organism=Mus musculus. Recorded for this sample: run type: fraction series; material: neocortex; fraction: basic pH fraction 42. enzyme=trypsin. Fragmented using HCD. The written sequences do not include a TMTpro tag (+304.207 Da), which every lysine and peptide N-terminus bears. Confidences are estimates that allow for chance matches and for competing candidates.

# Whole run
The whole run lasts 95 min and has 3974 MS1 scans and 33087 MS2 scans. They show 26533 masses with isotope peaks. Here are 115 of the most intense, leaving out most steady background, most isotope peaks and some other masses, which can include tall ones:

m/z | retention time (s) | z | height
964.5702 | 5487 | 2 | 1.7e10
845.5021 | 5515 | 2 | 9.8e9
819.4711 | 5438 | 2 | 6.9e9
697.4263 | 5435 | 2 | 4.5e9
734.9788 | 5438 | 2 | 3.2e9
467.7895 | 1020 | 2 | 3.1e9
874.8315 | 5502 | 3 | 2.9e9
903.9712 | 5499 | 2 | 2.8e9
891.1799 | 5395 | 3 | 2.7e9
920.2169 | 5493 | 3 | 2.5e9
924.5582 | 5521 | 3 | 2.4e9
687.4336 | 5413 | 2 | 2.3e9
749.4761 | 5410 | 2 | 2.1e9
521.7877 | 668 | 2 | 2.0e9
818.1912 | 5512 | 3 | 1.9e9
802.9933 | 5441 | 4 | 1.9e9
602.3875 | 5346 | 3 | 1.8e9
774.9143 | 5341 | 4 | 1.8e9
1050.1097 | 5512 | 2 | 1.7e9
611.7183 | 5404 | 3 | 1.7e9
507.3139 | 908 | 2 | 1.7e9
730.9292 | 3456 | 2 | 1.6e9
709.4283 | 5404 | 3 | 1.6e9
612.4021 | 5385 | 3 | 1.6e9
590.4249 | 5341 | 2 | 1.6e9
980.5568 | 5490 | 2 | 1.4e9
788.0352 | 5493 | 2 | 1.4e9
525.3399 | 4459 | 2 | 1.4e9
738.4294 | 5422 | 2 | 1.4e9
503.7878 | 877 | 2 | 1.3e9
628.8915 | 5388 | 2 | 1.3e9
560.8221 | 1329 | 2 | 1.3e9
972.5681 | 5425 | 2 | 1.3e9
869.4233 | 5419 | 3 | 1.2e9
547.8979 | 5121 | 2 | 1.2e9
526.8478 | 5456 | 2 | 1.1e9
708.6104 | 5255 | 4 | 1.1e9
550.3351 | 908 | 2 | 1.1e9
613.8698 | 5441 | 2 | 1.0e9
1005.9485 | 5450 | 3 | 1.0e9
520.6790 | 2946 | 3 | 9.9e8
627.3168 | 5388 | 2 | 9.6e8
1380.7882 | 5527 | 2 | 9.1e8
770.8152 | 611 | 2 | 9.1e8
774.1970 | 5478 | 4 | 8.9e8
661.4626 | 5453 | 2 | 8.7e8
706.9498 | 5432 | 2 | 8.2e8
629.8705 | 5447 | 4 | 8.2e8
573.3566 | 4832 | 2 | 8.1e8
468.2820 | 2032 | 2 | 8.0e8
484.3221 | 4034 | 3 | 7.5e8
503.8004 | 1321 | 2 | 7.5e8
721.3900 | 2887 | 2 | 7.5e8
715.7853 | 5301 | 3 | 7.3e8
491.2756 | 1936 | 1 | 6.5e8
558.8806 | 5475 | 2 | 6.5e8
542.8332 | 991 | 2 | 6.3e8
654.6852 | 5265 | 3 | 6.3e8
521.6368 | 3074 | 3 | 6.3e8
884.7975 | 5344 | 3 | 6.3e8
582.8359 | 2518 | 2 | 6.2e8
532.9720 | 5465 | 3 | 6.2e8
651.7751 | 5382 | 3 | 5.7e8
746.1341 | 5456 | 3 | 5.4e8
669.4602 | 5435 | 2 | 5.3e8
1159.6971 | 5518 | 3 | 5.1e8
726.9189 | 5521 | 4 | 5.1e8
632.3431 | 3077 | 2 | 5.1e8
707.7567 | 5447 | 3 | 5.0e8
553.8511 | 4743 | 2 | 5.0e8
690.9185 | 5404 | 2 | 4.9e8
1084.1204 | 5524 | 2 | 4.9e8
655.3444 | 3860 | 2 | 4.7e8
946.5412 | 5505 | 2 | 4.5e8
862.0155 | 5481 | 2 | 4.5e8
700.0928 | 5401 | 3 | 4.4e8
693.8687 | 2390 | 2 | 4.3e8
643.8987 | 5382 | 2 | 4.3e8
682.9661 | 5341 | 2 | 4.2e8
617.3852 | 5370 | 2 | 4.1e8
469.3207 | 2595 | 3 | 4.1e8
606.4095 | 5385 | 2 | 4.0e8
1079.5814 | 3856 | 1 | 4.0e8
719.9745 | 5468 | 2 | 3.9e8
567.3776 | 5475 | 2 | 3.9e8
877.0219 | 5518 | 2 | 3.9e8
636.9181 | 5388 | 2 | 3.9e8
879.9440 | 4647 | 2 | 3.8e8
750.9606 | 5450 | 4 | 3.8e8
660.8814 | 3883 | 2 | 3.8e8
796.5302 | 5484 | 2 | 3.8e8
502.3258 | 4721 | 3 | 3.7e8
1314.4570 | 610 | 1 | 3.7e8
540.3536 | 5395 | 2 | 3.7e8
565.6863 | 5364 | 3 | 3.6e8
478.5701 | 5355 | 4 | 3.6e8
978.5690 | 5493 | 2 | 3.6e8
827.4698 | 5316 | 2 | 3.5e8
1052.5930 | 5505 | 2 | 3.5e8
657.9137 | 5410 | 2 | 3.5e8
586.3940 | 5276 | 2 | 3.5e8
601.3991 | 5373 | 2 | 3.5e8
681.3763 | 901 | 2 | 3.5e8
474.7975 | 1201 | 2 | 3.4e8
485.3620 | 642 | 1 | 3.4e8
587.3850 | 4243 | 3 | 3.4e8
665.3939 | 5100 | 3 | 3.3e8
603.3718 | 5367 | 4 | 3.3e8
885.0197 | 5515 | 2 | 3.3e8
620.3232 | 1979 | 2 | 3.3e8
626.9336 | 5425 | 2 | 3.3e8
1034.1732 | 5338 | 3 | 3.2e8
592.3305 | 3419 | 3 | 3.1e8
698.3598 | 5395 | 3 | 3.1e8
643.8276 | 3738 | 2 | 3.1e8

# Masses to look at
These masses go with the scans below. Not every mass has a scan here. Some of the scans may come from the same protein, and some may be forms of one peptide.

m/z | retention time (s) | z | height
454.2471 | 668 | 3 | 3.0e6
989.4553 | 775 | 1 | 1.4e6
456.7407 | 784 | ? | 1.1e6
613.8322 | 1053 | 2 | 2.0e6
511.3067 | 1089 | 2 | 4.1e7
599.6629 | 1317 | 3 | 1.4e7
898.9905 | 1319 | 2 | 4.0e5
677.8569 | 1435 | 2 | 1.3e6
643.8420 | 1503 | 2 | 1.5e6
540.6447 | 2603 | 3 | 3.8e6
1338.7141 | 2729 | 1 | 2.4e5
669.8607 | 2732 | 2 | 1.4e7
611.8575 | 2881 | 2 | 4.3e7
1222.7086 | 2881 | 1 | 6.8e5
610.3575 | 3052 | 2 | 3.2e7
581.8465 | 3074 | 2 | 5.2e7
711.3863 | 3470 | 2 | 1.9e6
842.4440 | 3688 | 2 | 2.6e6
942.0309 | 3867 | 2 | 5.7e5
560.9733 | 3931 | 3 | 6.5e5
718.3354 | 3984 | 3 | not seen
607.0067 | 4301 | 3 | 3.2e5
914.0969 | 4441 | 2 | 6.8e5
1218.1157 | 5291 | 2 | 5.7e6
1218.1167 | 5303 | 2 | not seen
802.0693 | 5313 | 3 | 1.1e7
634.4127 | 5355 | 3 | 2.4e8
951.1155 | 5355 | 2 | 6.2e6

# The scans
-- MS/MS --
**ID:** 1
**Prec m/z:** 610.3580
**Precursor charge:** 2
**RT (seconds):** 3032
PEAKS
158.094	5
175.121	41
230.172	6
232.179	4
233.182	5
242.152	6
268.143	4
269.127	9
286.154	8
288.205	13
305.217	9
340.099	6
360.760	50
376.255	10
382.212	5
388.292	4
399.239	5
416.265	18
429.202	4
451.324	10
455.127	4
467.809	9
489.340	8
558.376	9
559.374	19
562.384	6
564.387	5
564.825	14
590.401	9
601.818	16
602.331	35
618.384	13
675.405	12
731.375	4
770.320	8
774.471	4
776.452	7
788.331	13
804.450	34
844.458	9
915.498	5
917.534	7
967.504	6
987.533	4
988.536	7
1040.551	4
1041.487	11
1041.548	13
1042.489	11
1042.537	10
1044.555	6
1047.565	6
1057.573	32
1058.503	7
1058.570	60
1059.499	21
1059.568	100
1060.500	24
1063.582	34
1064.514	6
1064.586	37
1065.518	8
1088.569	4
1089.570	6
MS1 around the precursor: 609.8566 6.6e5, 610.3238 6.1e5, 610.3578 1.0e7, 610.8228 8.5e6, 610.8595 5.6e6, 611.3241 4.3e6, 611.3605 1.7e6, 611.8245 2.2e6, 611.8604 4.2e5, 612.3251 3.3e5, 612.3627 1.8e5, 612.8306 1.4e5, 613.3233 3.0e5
Fragment ions: {"175.121": "y1+", "416.265": "y3+", "602.331": "y5+", "731.375": "y6+", "844.458": "y7+", "376.255": "b1+", "489.340": "b2+", "618.384": "b3+", "675.405": "b4+", "804.450": "b5+", "917.534": "b6+", "158.094": "y1-NH3+", "286.154": "y2-NH3+", "399.239": "y3-NH3+", "776.452": "a5+", "429.202": "internal LEGE", "305.217": "tag ion"}
Candidates:
1. ALEGELQR [very high]

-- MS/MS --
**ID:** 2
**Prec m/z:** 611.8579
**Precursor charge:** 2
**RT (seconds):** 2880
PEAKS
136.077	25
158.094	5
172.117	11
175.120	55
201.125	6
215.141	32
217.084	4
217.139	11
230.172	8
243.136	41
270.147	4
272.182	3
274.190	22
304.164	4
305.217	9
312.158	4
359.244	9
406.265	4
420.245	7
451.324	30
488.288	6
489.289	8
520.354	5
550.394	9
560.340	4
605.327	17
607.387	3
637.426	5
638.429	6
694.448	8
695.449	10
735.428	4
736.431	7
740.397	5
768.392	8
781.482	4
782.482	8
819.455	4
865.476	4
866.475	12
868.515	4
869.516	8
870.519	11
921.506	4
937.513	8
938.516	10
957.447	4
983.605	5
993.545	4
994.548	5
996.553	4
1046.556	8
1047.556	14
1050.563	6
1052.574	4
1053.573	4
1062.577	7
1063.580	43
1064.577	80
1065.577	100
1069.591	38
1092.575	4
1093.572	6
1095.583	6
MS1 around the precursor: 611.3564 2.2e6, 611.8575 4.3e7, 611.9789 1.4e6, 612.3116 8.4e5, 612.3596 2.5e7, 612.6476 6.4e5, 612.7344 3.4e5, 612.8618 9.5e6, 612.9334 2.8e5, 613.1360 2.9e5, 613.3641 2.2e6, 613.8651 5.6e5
Fragment ions: {"175.120": "y1+", "359.244": "y3+", "488.288": "y4+", "406.265": "b1+", "735.428": "b4+", "158.094": "y1-NH3+", "305.217": "tag ion"}
Candidates:
1. TLSEEAIR [high]

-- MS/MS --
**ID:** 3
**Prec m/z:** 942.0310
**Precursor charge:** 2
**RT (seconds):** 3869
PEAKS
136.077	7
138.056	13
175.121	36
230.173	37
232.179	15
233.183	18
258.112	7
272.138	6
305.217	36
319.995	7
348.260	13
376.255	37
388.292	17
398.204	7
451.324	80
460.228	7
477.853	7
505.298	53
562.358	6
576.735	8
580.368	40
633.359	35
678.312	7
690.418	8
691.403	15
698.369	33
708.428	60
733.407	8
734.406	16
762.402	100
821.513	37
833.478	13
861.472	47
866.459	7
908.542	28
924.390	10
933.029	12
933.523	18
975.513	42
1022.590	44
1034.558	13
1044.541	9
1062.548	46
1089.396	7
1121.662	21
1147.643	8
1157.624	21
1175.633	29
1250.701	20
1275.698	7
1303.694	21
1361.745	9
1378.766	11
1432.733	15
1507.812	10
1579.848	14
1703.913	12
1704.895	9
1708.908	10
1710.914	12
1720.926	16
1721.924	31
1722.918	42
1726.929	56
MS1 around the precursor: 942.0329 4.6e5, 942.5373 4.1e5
Fragment ions: {"451.324": "y1+", "580.368": "y2+", "708.428": "y3+", "821.513": "y4+", "908.542": "y5+", "1022.590": "y6+", "1121.662": "y7+", "1250.701": "y8+", "1378.766": "y9+", "1507.812": "y10+", "376.255": "b1+", "505.298": "b2+", "633.359": "b3+", "762.402": "b4+", "861.472": "b5+", "975.513": "b6+", "1062.548": "b7+", "1175.633": "b8+", "1303.694": "b9+", "1432.733": "b10+", "562.358": "y2-H2O+", "690.418": "y3-H2O+", "691.403": "y3-NH3+", "1361.745": "y9-NH3+", "1044.541": "b7-H2O+", "1157.624": "b8-H2O+", "348.260": "a1+", "734.406": "a4+", "833.478": "a5+", "1034.558": "a7+", "1147.643": "a8+", "1275.698": "a9+", "933.029": "parent-H2O++", "933.523": "parent-NH3++", "258.112": "internal EQ", "305.217": "tag ion"}
Candidates:
1. AEQEVNSLQEK [very high]

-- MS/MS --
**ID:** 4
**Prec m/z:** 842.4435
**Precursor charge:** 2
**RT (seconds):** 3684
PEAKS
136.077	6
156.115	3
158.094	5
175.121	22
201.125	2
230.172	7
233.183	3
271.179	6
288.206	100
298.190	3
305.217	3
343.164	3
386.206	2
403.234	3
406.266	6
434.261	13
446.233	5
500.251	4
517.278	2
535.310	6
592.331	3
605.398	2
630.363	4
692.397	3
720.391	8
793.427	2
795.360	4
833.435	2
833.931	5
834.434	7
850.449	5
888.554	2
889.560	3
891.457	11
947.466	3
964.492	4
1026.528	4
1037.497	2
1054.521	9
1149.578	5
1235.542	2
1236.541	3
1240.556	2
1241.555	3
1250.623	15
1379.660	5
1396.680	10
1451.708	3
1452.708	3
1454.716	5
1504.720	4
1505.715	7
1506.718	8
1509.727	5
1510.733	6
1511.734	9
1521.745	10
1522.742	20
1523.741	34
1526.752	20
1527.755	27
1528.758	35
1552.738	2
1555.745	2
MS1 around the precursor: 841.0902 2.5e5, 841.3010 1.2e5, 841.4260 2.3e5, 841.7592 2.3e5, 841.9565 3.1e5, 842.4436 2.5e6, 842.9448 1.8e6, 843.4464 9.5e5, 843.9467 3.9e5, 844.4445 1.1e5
Fragment ions: {"175.121": "y1+", "288.206": "y2+", "403.234": "y3+", "517.278": "y4+", "630.363": "y5+", "793.427": "y6+", "850.449": "y7+", "964.492": "y8+", "1149.578": "y10+", "1250.623": "y11+", "434.261": "b1+", "535.310": "b2+", "592.331": "b3+", "720.391": "b4+", "834.434": "b5+", "891.457": "b6+", "1054.521": "b7+", "1396.680": "b10+", "158.094": "y1-NH3+", "271.179": "y2-NH3+", "386.206": "y3-NH3+", "500.251": "y4-NH3+", "947.466": "y8-NH3+", "1037.497": "b7-NH3+", "1379.660": "b10-NH3+", "406.266": "a1+", "692.397": "a4+", "1026.528": "a7+", "833.435": "parent-H2O++", "833.931": "parent-NH3++", "343.164": "internal LND", "136.077": "immonium Y", "305.217": "tag ion"}
Candidates:
1. ETGQNGYLNDIR [very high]

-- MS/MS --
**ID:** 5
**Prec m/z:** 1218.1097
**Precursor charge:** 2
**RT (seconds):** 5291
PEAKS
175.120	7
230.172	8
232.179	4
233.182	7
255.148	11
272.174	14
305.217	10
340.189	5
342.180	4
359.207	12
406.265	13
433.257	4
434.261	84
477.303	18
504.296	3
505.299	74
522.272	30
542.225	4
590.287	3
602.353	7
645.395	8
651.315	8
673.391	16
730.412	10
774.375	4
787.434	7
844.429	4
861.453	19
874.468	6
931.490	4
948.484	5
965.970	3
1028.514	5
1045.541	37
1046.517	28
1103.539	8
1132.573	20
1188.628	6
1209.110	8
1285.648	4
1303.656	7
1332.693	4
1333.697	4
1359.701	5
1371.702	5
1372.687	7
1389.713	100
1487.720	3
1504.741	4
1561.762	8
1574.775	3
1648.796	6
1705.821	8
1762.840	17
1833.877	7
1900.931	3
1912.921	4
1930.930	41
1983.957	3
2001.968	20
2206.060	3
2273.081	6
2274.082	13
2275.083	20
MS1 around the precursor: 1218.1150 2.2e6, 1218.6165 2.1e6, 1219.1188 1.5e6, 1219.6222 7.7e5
Fragment ions: {"175.120": "y1+", "272.174": "y2+", "359.207": "y3+", "522.272": "y4+", "651.315": "y5+", "861.453": "y7+", "948.484": "y8+", "1045.541": "y9+", "1132.573": "y10+", "1332.693": "y12+", "1389.713": "y13+", "1504.741": "y14+", "1561.762": "y15+", "1648.796": "y16+", "1705.821": "y17+", "1762.840": "y18+", "1833.877": "y19+", "1930.930": "y20+", "965.970": "y20++", "2001.968": "y21+", "434.261": "b1+", "505.299": "b2+", "602.353": "b3+", "673.391": "b4+", "730.412": "b5+", "787.434": "b6+", "874.468": "b7+", "931.490": "b8+", "1046.517": "b9+", "1103.539": "b10+", "1303.656": "b12+", "1574.775": "b15+", "255.148": "y2-NH3+", "342.180": "y3-NH3+", "844.429": "y7-NH3+", "1371.702": "y13-H2O+", "1912.921": "y20-H2O+", "1983.957": "y21-H2O+", "1028.514": "b9-H2O+", "1285.648": "b12-H2O+", "1372.687": "b13-H2O+", "406.265": "a1+", "477.303": "a2+", "645.395": "a4+", "1209.110": "parent-H2O++", "340.189": "internal PLE", "590.287": "internal PLEYS", "305.217": "tag ion", "1333.697": "y12+ isotope"}
Candidates:
1. EAPAGGSGDGLSSPSPLEYSPR [high]

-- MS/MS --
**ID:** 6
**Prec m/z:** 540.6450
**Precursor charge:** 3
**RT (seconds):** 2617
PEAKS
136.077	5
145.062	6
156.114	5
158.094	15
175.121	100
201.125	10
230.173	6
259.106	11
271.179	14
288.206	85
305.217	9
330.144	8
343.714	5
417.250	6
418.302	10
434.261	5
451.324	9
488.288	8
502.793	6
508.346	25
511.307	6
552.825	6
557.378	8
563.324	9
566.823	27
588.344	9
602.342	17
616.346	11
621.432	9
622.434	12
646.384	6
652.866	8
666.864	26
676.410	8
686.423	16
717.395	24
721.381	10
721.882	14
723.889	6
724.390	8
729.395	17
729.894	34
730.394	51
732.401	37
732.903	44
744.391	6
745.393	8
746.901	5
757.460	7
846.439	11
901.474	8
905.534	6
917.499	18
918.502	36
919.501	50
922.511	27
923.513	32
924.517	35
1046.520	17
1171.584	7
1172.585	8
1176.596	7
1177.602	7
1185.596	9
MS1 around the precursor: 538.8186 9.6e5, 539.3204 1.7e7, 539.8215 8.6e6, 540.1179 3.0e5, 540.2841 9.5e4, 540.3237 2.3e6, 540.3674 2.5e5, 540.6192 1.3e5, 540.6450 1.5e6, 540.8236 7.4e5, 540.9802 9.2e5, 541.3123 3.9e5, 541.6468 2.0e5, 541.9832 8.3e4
Fragment ions: {"175.121": "y1+", "288.206": "y2+", "417.250": "y3+", "488.288": "y4+", "616.346": "y5+", "717.395": "y6+", "846.439": "y7+", "1046.520": "y9+", "418.302": "b1+", "502.793": "b6++", "566.823": "b7++", "602.342": "b8++", "666.864": "b9++", "158.094": "y1-NH3+", "271.179": "y2-NH3+", "1185.596": "y10-NH3+", "557.378": "b2-NH3+", "686.423": "b3-NH3+", "343.714": "b3-NH3++", "757.460": "b4-NH3+", "305.217": "tag ion"}
Candidates:
1. LREAETQAEIR [very high]

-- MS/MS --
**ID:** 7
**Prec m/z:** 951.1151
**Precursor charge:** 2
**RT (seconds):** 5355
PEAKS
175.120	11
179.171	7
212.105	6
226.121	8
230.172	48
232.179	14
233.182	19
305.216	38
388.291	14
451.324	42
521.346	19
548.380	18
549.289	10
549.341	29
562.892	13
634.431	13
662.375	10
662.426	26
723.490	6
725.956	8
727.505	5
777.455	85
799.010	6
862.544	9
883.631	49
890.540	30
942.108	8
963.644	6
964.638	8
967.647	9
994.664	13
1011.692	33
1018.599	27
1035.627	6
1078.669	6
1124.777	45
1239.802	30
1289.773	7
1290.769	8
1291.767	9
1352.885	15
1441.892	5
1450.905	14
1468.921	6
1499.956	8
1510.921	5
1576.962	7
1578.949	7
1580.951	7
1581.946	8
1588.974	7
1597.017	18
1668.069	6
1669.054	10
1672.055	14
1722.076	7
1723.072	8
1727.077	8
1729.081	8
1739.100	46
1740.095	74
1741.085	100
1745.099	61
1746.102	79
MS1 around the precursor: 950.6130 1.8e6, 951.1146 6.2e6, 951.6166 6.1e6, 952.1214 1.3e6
Fragment ions: {"451.324": "y1+", "883.631": "y2+", "1011.692": "y3+", "1124.777": "y4+", "562.892": "y4++", "1239.802": "y5+", "1352.885": "y6+", "1499.956": "y7+", "549.341": "b2+", "662.426": "b3+", "777.455": "b4+", "890.540": "b5+", "1018.599": "b6+", "1450.905": "b7+", "725.956": "b7++", "994.664": "y3-NH3+", "521.346": "a2+", "634.431": "a3+", "862.544": "a5+", "942.108": "parent-H2O++", "305.216": "tag ion"}
Candidates:
1. PFLDIQKK [very high]

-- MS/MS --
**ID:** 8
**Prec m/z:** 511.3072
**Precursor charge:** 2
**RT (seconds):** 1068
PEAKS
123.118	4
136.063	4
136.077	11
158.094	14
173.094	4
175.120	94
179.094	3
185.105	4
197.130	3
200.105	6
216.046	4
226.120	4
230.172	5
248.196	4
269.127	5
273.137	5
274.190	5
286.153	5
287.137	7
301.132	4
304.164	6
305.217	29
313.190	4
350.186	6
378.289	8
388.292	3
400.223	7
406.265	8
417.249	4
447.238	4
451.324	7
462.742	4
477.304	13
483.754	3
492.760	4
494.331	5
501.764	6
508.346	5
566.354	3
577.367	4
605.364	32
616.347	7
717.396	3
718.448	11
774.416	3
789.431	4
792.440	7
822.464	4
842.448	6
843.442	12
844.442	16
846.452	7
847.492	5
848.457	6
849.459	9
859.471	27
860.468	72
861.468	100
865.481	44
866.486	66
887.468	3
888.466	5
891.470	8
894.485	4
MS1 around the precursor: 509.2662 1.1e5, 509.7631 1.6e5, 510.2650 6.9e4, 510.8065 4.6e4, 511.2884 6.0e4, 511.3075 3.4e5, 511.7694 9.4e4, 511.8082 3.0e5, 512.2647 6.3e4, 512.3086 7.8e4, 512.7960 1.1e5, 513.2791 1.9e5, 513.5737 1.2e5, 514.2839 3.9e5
Fragment ions: {"175.120": "y1+", "616.347": "y6+", "406.265": "b1+", "477.304": "b2+", "847.492": "b6+", "158.094": "y1-NH3+", "305.217": "tag ion"}
Candidates:
1. TAAALDR [low]

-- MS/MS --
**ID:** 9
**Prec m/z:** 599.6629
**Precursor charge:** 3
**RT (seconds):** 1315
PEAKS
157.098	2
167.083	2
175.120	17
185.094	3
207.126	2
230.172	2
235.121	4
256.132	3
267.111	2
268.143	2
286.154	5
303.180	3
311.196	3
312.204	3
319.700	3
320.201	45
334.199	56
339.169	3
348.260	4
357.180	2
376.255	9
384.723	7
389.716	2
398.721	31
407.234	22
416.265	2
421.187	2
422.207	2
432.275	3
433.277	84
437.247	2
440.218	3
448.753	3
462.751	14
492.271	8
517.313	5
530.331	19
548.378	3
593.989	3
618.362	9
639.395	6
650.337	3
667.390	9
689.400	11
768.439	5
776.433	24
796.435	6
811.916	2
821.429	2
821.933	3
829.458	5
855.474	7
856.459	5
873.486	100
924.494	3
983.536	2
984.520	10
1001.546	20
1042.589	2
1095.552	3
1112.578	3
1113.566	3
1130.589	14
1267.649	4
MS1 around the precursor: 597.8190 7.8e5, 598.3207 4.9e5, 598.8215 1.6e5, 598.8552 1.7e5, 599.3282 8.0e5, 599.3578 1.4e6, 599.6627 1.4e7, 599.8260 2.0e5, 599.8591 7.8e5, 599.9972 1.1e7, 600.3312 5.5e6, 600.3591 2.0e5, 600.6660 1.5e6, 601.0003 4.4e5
Fragment ions: {"175.120": "y1+", "303.180": "y2+", "416.265": "y3+", "517.313": "y4+", "618.362": "y5+", "689.400": "y6+", "776.433": "y7+", "873.486": "y8+", "437.247": "y8++", "1001.546": "y9+", "1130.589": "y10+", "1267.649": "y11+", "376.255": "b1+", "433.277": "b2+", "530.331": "b3+", "667.390": "b4+", "334.199": "b4++", "796.435": "b5+", "398.721": "b5++", "924.494": "b6+", "462.751": "b6++", "286.154": "y2-NH3+", "855.474": "y8-H2O+", "856.459": "y8-NH3+", "983.536": "y9-H2O+", "984.520": "y9-NH3+", "492.271": "y9-H2O++", "1112.578": "y10-H2O+", "1113.566": "y10-NH3+", "389.716": "b5-H2O++", "348.260": "a1+", "639.395": "a4+", "768.439": "a5+", "593.989": "parent-NH3+++", "157.098": "internal PS-CO", "167.083": "internal PS-H2O", "185.094": "internal PS", "207.126": "internal PH-CO", "235.121": "internal PH", "256.132": "internal PSA", "267.111": "internal HE", "357.180": "internal PSAT", "421.187": "internal GPHE"}
Candidates:
1. AGPHEQPSATTLQR [very high]

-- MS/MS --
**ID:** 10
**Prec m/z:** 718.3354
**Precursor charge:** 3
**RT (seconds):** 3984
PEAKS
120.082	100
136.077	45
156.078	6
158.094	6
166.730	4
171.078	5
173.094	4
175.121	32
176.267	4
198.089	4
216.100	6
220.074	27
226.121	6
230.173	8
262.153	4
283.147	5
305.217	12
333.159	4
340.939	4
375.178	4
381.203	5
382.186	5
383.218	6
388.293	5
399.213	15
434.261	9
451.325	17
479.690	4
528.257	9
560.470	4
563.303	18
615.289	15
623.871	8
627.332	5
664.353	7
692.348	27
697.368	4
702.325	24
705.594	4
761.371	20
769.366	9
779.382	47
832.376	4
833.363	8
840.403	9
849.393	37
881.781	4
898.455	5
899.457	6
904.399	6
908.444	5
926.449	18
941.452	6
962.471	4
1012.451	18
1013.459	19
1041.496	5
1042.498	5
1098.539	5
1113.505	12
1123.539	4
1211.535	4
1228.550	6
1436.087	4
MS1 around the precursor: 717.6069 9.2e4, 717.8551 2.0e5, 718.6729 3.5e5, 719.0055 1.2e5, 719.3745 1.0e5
Fragment ions: {"175.121": "y1+", "262.153": "y2+", "399.213": "y3+", "528.257": "y4+", "615.289": "y5+", "702.325": "y6+", "849.393": "y7+", "1012.451": "y8+", "1113.505": "y9+", "434.261": "b1+", "563.303": "b2+", "692.348": "b3+", "779.382": "b4+", "926.449": "b5+", "158.094": "y1-NH3+", "381.203": "y3-H2O+", "382.186": "y3-NH3+", "761.371": "b4-H2O+", "908.444": "b5-H2O+", "1123.539": "b7-H2O+", "664.353": "a3+", "898.455": "a5+", "198.089": "internal NT-H2O", "216.100": "internal NT", "120.082": "immonium F", "136.077": "immonium Y", "305.217": "tag ion", "1013.459": "y8+ isotope"}
Candidates:
1. EEESFNTYFSSEHSR [very high]

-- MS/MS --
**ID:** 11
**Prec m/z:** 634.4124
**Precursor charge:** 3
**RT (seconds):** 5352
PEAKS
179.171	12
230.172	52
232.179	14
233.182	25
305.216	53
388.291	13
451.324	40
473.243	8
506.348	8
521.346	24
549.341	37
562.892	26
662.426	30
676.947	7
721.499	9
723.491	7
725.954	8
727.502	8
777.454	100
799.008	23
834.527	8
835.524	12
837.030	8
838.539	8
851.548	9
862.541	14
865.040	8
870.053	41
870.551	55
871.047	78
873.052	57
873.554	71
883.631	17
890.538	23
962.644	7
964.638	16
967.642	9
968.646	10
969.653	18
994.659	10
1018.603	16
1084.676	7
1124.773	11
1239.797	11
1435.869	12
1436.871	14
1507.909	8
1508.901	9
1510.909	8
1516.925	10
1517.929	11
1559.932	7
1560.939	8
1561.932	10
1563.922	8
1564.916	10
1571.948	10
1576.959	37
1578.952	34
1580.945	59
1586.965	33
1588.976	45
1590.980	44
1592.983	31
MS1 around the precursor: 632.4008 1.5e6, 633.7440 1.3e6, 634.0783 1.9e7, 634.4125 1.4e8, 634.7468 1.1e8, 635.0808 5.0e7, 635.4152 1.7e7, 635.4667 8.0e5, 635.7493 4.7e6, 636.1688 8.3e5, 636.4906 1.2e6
Same neutral mass as scan 7, in a different charge state and at about the same time. The peaks in common include scan 7's b5+, b6+, b7++, y1+, y2+, y4+, y4++ and y5+.
Fragment ions: {"451.324": "y1+", "883.631": "y2+", "506.348": "y3++", "1124.773": "y4+", "562.892": "y4++", "1239.797": "y5+", "676.947": "y6++", "549.341": "b2+", "662.426": "b3+", "777.454": "b4+", "890.538": "b5+", "1018.603": "b6+", "725.954": "b7++", "994.659": "y3-NH3+", "521.346": "a2+", "862.541": "a5+", "305.216": "tag ion"}
Candidates:
1. PFLDIQKK [very high]

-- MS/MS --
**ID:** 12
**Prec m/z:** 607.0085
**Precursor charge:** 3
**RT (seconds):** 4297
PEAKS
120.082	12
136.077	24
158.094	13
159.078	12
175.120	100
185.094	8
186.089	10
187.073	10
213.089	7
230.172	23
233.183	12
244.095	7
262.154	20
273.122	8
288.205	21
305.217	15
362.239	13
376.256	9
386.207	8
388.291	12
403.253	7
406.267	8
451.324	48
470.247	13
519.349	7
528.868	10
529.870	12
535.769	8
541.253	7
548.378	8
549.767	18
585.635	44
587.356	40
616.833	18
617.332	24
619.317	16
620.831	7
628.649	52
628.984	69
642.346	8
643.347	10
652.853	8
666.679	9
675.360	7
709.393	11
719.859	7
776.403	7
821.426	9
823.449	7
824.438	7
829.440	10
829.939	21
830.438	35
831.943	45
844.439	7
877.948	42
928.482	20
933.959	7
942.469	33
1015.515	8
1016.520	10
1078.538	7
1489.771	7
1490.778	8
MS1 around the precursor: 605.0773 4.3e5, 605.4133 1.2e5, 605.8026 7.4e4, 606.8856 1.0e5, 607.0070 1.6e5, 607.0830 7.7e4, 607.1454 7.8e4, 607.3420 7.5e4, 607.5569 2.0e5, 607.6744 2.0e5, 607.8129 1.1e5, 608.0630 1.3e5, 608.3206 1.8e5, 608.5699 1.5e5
Fragment ions: {"175.120": "y1+", "587.356": "y5+", "928.482": "y8+", "1015.515": "y9+", "406.267": "b1+", "519.349": "b2+", "616.833": "b8++", "158.094": "y1-NH3+", "273.122": "y2-NH3+", "386.207": "y3-NH3+", "643.347": "b9-H2O++", "305.217": "tag ion", "617.332": "b8++ isotope"}
Candidates:
1. TLERSPEDALLDR [very high]

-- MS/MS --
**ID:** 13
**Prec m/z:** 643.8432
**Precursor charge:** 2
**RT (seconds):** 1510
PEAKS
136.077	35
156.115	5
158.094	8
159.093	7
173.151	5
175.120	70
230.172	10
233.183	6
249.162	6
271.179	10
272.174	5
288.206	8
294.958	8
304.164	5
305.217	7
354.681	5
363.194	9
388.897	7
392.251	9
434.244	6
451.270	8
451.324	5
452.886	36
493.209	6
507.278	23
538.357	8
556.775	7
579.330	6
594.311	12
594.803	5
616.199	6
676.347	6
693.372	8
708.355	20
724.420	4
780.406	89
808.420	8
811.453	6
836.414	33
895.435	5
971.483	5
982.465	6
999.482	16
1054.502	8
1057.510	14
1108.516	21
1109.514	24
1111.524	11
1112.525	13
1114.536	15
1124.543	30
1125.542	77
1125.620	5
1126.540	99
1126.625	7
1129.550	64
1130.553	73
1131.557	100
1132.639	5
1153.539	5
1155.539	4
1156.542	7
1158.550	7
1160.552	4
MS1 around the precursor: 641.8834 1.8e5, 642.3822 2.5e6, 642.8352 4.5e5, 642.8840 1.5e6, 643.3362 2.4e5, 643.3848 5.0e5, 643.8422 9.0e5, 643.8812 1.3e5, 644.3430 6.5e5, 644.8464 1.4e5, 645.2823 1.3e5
Fragment ions: {"175.120": "y1+", "288.206": "y2+", "451.270": "y3+", "579.330": "y4+", "693.372": "y5+", "780.406": "y6+", "895.435": "y7+", "392.251": "b1+", "507.278": "b2+", "594.311": "b3+", "708.355": "b4+", "836.414": "b5+", "999.482": "b6+", "158.094": "y1-NH3+", "271.179": "y2-NH3+", "434.244": "y3-NH3+", "676.347": "y5-NH3+", "808.420": "a5+", "971.483": "a6+", "493.209": "internal SNQY", "136.077": "immonium Y", "305.217": "tag ion"}
Candidates:
1. SDSNQYIR [very high]

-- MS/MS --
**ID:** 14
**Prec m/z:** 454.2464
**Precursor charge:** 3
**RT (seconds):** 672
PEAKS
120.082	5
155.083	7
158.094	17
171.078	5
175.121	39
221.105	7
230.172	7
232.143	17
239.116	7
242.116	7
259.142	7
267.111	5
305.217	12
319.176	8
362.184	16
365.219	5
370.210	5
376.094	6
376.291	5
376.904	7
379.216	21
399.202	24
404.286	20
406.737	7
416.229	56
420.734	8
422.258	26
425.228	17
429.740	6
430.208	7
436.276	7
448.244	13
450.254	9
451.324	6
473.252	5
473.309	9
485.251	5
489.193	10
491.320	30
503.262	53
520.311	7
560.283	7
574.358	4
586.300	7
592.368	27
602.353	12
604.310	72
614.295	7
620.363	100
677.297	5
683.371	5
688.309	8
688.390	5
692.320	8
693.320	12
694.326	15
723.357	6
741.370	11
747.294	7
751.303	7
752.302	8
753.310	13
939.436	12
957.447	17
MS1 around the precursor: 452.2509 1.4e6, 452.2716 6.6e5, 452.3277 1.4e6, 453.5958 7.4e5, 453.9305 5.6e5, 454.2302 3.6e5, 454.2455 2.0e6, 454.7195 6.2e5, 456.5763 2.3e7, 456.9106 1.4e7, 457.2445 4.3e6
Fragment ions: {"175.121": "y1+", "319.176": "y3+", "416.229": "y4+", "503.262": "y5+", "604.310": "y6+", "741.370": "y7+", "957.447": "y9+", "404.286": "b1+", "491.320": "b2+", "620.363": "b3+", "379.216": "b4++", "429.740": "b5++", "473.252": "b6++", "158.094": "y1-NH3+", "399.202": "y4-NH3+", "485.251": "y5-H2O+", "586.300": "y6-H2O+", "723.357": "y7-H2O+", "362.184": "y7-H2O++", "939.436": "y9-H2O+", "473.309": "b2-H2O+", "602.353": "b3-H2O+", "370.210": "b4-H2O++", "420.734": "b5-H2O++", "376.291": "a1+", "592.368": "a3+", "448.244": "parent-H2O+++", "155.083": "internal PG", "221.105": "internal HT-H2O", "239.116": "internal HT", "242.116": "internal SPG", "267.111": "internal EH", "305.217": "tag ion"}
Candidates:
1. VSEHTSPGSR [very high]

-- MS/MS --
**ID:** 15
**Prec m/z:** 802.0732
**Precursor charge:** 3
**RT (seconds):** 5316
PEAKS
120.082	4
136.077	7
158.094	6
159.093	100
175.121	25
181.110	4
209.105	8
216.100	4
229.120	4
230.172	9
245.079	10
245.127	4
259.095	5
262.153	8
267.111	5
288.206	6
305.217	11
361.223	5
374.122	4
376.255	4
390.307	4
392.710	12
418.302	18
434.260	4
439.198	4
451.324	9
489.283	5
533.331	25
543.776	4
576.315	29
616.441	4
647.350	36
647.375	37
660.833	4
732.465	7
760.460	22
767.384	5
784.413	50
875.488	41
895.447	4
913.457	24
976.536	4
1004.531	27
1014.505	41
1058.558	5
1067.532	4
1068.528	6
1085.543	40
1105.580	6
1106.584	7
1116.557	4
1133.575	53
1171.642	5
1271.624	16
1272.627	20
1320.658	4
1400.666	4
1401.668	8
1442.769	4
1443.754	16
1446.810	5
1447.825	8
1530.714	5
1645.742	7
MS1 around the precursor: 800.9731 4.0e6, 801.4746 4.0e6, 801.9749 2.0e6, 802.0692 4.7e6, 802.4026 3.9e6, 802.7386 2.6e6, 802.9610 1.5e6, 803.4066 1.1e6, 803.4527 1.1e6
Fragment ions: {"175.121": "y1+", "262.153": "y2+", "361.223": "y3+", "489.283": "y4+", "576.315": "y5+", "647.350": "y6+", "784.413": "y7+", "392.710": "y7++", "913.457": "y8+", "1014.505": "y9+", "1085.543": "y10+", "1271.624": "y11+", "1400.666": "y12+", "418.302": "b1+", "533.331": "b2+", "647.375": "b3+", "760.460": "b4+", "875.488": "b5+", "1004.531": "b6+", "1133.575": "b7+", "158.094": "y1-NH3+", "245.127": "y2-NH3+", "767.384": "y7-NH3+", "895.447": "y8-H2O+", "1067.532": "y10-H2O+", "1116.557": "b7-NH3+", "390.307": "a1+", "732.465": "a4+", "976.536": "a6+", "1105.580": "a7+", "181.110": "internal HA-CO", "209.105": "internal HA", "216.100": "internal SQ", "229.120": "internal LD", "245.079": "internal DE", "259.095": "internal EE", "267.111": "internal EH", "374.122": "internal DEE", "439.198": "internal ATEH", "159.093": "immonium W", "305.217": "tag ion", "1106.584": "a7+ isotope", "1272.627": "y11+ isotope"}
Candidates:
1. LDNLDEEWATEHASQVSR [very high]

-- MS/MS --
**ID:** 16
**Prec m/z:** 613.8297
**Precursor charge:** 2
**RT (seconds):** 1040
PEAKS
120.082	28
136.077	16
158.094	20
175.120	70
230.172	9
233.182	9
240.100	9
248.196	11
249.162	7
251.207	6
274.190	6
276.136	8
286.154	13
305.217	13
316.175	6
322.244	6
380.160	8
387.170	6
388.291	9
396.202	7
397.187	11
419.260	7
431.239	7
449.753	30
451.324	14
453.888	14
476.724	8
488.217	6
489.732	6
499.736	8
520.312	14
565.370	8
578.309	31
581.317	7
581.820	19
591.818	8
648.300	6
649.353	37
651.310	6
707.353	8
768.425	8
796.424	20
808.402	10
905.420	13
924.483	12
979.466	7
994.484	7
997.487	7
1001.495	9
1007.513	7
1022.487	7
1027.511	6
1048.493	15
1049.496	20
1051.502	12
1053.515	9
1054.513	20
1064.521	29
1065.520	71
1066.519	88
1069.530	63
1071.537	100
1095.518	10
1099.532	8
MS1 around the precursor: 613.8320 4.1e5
Fragment ions: {"175.120": "y1+", "431.239": "y3+", "578.309": "y4+", "707.353": "y5+", "808.402": "y6+", "419.260": "b1+", "520.312": "b2+", "649.353": "b3+", "796.424": "b4+", "924.483": "b5+", "158.094": "y1-NH3+", "286.154": "y2-NH3+", "768.425": "a4+", "120.082": "immonium F", "305.217": "tag ion"}
Candidates:
1. NTEFQQR [very high]

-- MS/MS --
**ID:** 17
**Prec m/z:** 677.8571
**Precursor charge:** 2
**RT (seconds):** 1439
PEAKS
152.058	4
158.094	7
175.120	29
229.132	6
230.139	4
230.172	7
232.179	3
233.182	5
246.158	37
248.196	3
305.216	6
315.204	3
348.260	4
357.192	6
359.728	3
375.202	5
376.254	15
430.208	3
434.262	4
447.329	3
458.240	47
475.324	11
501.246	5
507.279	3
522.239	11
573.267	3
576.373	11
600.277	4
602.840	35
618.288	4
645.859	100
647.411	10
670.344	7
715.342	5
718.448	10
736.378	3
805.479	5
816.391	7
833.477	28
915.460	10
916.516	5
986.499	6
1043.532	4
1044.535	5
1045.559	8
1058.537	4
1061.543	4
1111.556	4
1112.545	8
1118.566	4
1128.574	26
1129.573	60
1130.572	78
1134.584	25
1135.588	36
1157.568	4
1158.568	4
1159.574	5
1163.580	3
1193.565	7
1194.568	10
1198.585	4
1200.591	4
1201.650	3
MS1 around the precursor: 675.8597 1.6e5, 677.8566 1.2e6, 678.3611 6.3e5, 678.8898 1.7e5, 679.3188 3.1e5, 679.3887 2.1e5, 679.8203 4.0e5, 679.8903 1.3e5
Fragment ions: {"175.120": "y1+", "246.158": "y2+", "375.202": "y3+", "522.239": "y4+", "376.254": "b1+", "475.324": "b2+", "576.373": "b3+", "647.411": "b4+", "718.448": "b5+", "833.477": "b6+", "158.094": "y1-NH3+", "229.132": "y2-NH3+", "357.192": "y3-H2O+", "458.240": "y4-CH4SO+", "573.267": "y5-CH4SO+", "715.342": "y7-CH4SO+", "816.391": "y8-CH4SO+", "915.460": "y9-CH4SO+", "916.516": "b7-CH4SO+", "1045.559": "b8-CH4SO+", "348.260": "a1+", "447.329": "a2+", "805.479": "a6+", "645.859": "parent-CH4SO++", "305.216": "tag ion"}
Candidates:
1. AVTAADM[Oxidation]EAR [very high]

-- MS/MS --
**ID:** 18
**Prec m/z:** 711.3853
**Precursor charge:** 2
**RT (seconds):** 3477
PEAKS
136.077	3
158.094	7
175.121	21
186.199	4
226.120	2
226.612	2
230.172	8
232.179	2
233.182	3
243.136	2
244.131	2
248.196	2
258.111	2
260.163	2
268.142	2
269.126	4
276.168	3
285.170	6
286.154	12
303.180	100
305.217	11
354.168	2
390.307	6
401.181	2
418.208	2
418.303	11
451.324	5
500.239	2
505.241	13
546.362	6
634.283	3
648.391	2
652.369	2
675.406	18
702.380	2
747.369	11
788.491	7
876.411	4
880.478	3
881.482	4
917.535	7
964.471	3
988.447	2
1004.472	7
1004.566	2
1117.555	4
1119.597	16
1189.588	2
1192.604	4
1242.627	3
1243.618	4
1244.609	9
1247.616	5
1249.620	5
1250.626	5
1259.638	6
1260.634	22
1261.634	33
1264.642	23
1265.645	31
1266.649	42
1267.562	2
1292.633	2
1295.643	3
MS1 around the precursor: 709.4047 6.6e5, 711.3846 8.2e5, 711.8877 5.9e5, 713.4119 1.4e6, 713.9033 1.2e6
Fragment ions: {"175.121": "y1+", "303.180": "y2+", "418.208": "y3+", "505.241": "y4+", "634.283": "y5+", "747.369": "y6+", "876.411": "y7+", "1004.472": "y8+", "418.303": "b1+", "546.362": "b2+", "675.406": "b3+", "788.491": "b4+", "917.535": "b5+", "1004.566": "b6+", "1119.597": "b7+", "158.094": "y1-NH3+", "285.170": "y2-H2O+", "286.154": "y2-NH3+", "401.181": "y3-NH3+", "390.307": "a1+", "702.380": "parent-H2O++", "243.136": "internal EL", "258.111": "internal QE", "500.239": "internal QELE", "305.217": "tag ion"}
Candidates:
1. LQELESDQR [very high]

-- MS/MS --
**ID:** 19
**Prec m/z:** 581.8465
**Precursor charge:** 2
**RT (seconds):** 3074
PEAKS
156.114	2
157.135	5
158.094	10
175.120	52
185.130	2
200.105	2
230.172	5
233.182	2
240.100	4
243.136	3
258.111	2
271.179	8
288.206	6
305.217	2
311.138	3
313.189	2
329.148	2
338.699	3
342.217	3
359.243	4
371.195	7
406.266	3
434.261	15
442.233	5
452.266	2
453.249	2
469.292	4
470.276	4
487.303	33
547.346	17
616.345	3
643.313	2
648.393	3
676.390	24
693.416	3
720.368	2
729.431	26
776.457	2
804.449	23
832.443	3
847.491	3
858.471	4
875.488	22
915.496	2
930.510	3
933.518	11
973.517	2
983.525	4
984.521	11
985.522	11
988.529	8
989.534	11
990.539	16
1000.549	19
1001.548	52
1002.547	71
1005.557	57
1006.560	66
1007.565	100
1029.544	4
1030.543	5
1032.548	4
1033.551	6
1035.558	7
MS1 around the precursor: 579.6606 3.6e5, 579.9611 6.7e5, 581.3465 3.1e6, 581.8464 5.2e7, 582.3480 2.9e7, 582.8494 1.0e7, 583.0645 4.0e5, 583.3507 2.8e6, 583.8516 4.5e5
Fragment ions: {"175.120": "y1+", "288.206": "y2+", "359.243": "y3+", "487.303": "y4+", "616.345": "y5+", "729.431": "y6+", "434.261": "b1+", "547.346": "b2+", "676.390": "b3+", "804.449": "b4+", "875.488": "b5+", "158.094": "y1-NH3+", "271.179": "y2-NH3+", "342.217": "y3-NH3+", "469.292": "y4-H2O+", "470.276": "y4-NH3+", "406.266": "a1+", "648.393": "a3+", "776.457": "a4+", "847.491": "a5+", "311.138": "internal EQA-H2O", "313.189": "internal QAL", "329.148": "internal EQA", "371.195": "internal LEQ", "442.233": "internal LEQA", "305.217": "tag ion"}
Candidates:
1. ELEQALR [low]
2. ELEQAIR [low]

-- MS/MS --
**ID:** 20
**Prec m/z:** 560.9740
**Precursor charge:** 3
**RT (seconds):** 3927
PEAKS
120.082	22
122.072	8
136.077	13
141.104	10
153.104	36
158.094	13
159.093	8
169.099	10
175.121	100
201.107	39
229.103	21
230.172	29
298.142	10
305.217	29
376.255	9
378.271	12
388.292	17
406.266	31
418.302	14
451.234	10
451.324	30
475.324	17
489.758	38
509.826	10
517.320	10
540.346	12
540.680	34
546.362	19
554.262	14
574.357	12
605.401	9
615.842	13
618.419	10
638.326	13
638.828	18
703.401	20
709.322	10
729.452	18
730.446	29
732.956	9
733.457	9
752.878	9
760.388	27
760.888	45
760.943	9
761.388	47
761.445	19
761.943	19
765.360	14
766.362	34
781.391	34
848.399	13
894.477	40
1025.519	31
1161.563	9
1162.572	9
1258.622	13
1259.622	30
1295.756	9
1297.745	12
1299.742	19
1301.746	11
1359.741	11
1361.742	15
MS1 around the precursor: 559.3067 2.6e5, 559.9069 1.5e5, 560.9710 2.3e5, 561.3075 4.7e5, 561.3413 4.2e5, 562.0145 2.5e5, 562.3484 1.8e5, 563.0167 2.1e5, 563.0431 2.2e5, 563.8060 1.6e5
Fragment ions: {"175.121": "y1+", "451.234": "y3+", "709.322": "y5+", "489.758": "y7++", "638.326": "y10++", "406.266": "b1+", "574.357": "b3+", "703.401": "b4+", "615.842": "b8++", "158.094": "y1-NH3+", "848.399": "y6-NH3+", "1161.563": "y9-NH3+", "1258.622": "y10-NH3+", "1359.741": "b9-H2O+", "378.271": "a1+", "475.324": "a2+", "546.362": "a3+", "298.142": "internal PAE", "120.082": "immonium F", "305.217": "tag ion", "638.828": "y10++ isotope", "1162.572": "y9-NH3+ isotope"}
Candidates:
1. TPAEIREEFER [very high]

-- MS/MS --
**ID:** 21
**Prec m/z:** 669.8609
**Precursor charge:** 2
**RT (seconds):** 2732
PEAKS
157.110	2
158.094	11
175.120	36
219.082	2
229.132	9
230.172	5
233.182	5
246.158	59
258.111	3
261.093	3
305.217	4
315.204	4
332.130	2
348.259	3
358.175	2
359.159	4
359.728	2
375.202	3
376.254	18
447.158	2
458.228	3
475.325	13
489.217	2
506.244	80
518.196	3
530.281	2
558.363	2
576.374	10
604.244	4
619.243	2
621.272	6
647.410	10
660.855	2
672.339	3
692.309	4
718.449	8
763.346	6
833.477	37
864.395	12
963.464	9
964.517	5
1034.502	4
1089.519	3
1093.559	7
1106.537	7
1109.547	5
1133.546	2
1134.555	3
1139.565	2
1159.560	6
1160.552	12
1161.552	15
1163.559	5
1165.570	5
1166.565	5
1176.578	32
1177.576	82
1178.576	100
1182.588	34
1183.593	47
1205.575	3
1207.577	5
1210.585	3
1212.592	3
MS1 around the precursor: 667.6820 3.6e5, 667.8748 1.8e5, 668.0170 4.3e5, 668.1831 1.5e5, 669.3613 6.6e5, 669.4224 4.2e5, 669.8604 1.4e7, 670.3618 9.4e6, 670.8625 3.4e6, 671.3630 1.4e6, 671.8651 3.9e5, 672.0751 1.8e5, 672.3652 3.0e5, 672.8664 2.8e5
Compared with scan 17, the neutral mass is about 15.99 Da lighter. Recurring here: that scan's b2+, b3+, b4+, b5+, b6+, y1+, y2+ and y3+. Shifted by that mass: scan 17's y4+ to 506.244.
Fragment ions: {"175.120": "y1+", "246.158": "y2+", "375.202": "y3+", "506.244": "y4+", "621.272": "y5+", "692.309": "y6+", "763.346": "y7+", "864.395": "y8+", "963.464": "y9+", "376.254": "b1+", "475.325": "b2+", "576.374": "b3+", "647.410": "b4+", "718.449": "b5+", "833.477": "b6+", "964.517": "b7+", "1093.559": "b8+", "157.110": "y1-H2O+", "158.094": "y1-NH3+", "229.132": "y2-NH3+", "358.175": "y3-NH3+", "489.217": "y4-NH3+", "604.244": "y5-NH3+", "558.363": "b3-H2O+", "348.259": "a1+", "660.855": "parent-H2O++", "258.111": "internal AAD", "261.093": "internal ME", "332.130": "internal MEA", "359.159": "internal TAAD", "447.158": "internal ADME", "305.217": "tag ion"}
Candidates:
1. AVTAADMEAR [very high]

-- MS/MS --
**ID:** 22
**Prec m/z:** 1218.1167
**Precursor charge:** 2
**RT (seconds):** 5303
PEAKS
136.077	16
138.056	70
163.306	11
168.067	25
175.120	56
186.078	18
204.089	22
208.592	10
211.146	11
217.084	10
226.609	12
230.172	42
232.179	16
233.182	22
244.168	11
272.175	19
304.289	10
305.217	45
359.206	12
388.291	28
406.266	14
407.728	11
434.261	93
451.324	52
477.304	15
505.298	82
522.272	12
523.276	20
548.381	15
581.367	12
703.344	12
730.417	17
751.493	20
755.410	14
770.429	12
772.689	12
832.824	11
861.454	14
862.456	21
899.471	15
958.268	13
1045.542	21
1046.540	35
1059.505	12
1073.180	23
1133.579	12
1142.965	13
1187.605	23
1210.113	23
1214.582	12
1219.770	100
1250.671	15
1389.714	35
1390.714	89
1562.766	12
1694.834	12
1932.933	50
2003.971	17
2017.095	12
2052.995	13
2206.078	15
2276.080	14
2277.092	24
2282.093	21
The same precursor as scan 5 and at about the same time. Recurring here: scan 5's b5+, y1+, y2+, y3+, y4+, y7+, y9+ and y13+.
Fragment ions: {"175.120": "y1+", "272.175": "y2+", "359.206": "y3+", "522.272": "y4+", "861.454": "y7+", "1045.542": "y9+", "1389.714": "y13+", "434.261": "b1+", "505.298": "b2+", "730.417": "b5+", "406.266": "a1+", "477.304": "a2+", "136.077": "immonium Y", "305.217": "tag ion"}
Candidates:
1. EAPAGGSGDGLSSPSPLEYSPR [high]

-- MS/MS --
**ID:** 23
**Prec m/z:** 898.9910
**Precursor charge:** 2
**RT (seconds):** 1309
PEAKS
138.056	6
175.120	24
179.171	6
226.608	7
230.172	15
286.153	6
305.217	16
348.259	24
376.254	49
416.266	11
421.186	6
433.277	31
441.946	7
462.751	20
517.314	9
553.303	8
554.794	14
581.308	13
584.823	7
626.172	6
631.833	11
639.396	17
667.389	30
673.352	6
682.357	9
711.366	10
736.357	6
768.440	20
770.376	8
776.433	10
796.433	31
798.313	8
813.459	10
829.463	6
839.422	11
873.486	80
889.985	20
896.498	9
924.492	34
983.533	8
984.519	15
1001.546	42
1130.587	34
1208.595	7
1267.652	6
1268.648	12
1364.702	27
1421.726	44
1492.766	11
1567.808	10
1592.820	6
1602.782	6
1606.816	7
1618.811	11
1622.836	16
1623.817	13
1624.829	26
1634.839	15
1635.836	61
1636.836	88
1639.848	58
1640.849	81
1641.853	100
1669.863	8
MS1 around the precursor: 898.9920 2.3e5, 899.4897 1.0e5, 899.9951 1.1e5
Same neutral mass as scan 9, in a different charge state and at about the same time. Recurring here: scan 9's y1+, y3+, y4+, y7+, y8+, y9+, y10+ and y11+.
Fragment ions: {"175.120": "y1+", "416.266": "y3+", "517.314": "y4+", "776.433": "y7+", "873.486": "y8+", "1001.546": "y9+", "1130.587": "y10+", "1267.652": "y11+", "1364.702": "y12+", "1421.726": "y13+", "711.366": "y13++", "376.254": "b1+", "433.277": "b2+", "667.389": "b4+", "796.433": "b5+", "924.492": "b6+", "554.794": "b8++", "286.153": "y2-NH3+", "983.533": "y9-H2O+", "984.519": "y9-NH3+", "581.308": "b9-H2O++", "631.833": "b10-H2O++", "682.357": "b11-H2O++", "348.259": "a1+", "639.396": "a4+", "768.440": "a5+", "896.498": "a6+", "889.985": "parent-H2O++", "421.186": "internal GPHE", "305.217": "tag ion"}
Candidates:
1. AGPHEQPSATTLQR [very high]

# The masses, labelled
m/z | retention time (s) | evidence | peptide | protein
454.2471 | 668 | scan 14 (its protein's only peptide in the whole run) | VSEHTSPGSR | Pcdhga11 (rests on one peptide)
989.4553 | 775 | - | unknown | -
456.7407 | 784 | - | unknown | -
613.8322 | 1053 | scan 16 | NTEFQQR | R3hdm2
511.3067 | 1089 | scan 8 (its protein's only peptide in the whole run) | TAAALDR (only a guess) | Celsr3, if the peptide is right (rests on one peptide)
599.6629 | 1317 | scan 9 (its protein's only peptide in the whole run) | AGPHEQPSATTLQR | Mtss2 (rests on one peptide)
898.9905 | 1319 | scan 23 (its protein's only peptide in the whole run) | AGPHEQPSATTLQR | Mtss2 (rests on one peptide)
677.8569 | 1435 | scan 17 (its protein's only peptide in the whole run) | AVTAADM[Oxidation]EAR | Capn5 (rests on one peptide)
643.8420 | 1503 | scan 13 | SDSNQYIR | Evi5
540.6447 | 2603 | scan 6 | LREAETQAEIR | Evi5
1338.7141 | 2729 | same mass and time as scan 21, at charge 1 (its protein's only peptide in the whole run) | AVTAADMEAR | Capn5 (rests on one peptide)
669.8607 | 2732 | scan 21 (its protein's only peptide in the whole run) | AVTAADMEAR | Capn5 (rests on one peptide)
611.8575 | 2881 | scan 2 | TLSEEAIR | Crocc
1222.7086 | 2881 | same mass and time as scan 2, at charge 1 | TLSEEAIR | Crocc
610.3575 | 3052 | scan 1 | ALEGELQR | Crocc
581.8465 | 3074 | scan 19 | ELEQALR (I or L uncertain) | Crocc (or a close relative)
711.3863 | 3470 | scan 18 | LQELESDQR | Akap9
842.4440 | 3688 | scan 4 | ETGQNGYLNDIR | R3hdm2
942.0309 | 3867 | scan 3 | AEQEVNSLQEK | Evi5
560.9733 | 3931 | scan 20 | TPAEIREEFER | Dnajc11
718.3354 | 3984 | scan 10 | EEESFNTYFSSEHSR | Crocc
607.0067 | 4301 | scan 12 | TLERSPEDALLDR | Akap9
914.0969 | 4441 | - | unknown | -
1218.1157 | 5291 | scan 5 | EAPAGGSGDGLSSPSPLEYSPR | Crocc
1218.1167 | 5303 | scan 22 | EAPAGGSGDGLSSPSPLEYSPR | Crocc
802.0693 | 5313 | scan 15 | LDNLDEEWATEHASQVSR | Odr4
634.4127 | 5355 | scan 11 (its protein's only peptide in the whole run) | PFLDIQKK | Ndufs5 (rests on one peptide)
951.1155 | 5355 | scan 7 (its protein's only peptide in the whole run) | PFLDIQKK | Ndufs5 (rests on one peptide)

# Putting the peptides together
- Scans 1, 2, 5, 10, 19 and 22: 5 peptides of Rootletin (Crocc, Q8CJ40). These scans cover residues 283-297, 850-856, 895-902, 1457-1478 and 1653-1660 of its 2009 residues. 1 of the peptides could also come from a close relative.
- Scans 3, 6 and 13: 3 peptides of Ecotropic viral integration site 5 protein (Evi5, P97366). These scans cover residues 571-581, 604-614 and 687-694 of its 809 residues.
- Scans 4 and 16: 2 peptides of R3H domain-containing protein 2 (R3hdm2, Q80TM6). These scans cover residues 248-254 and 302-313 of its 1044 residues.
- Scans 12 and 18: 2 peptides of A-kinase anchor protein 9 (Akap9, Q70FJ1). These scans cover residues 1664-1676 and 1919-1927 of its 3797 residues.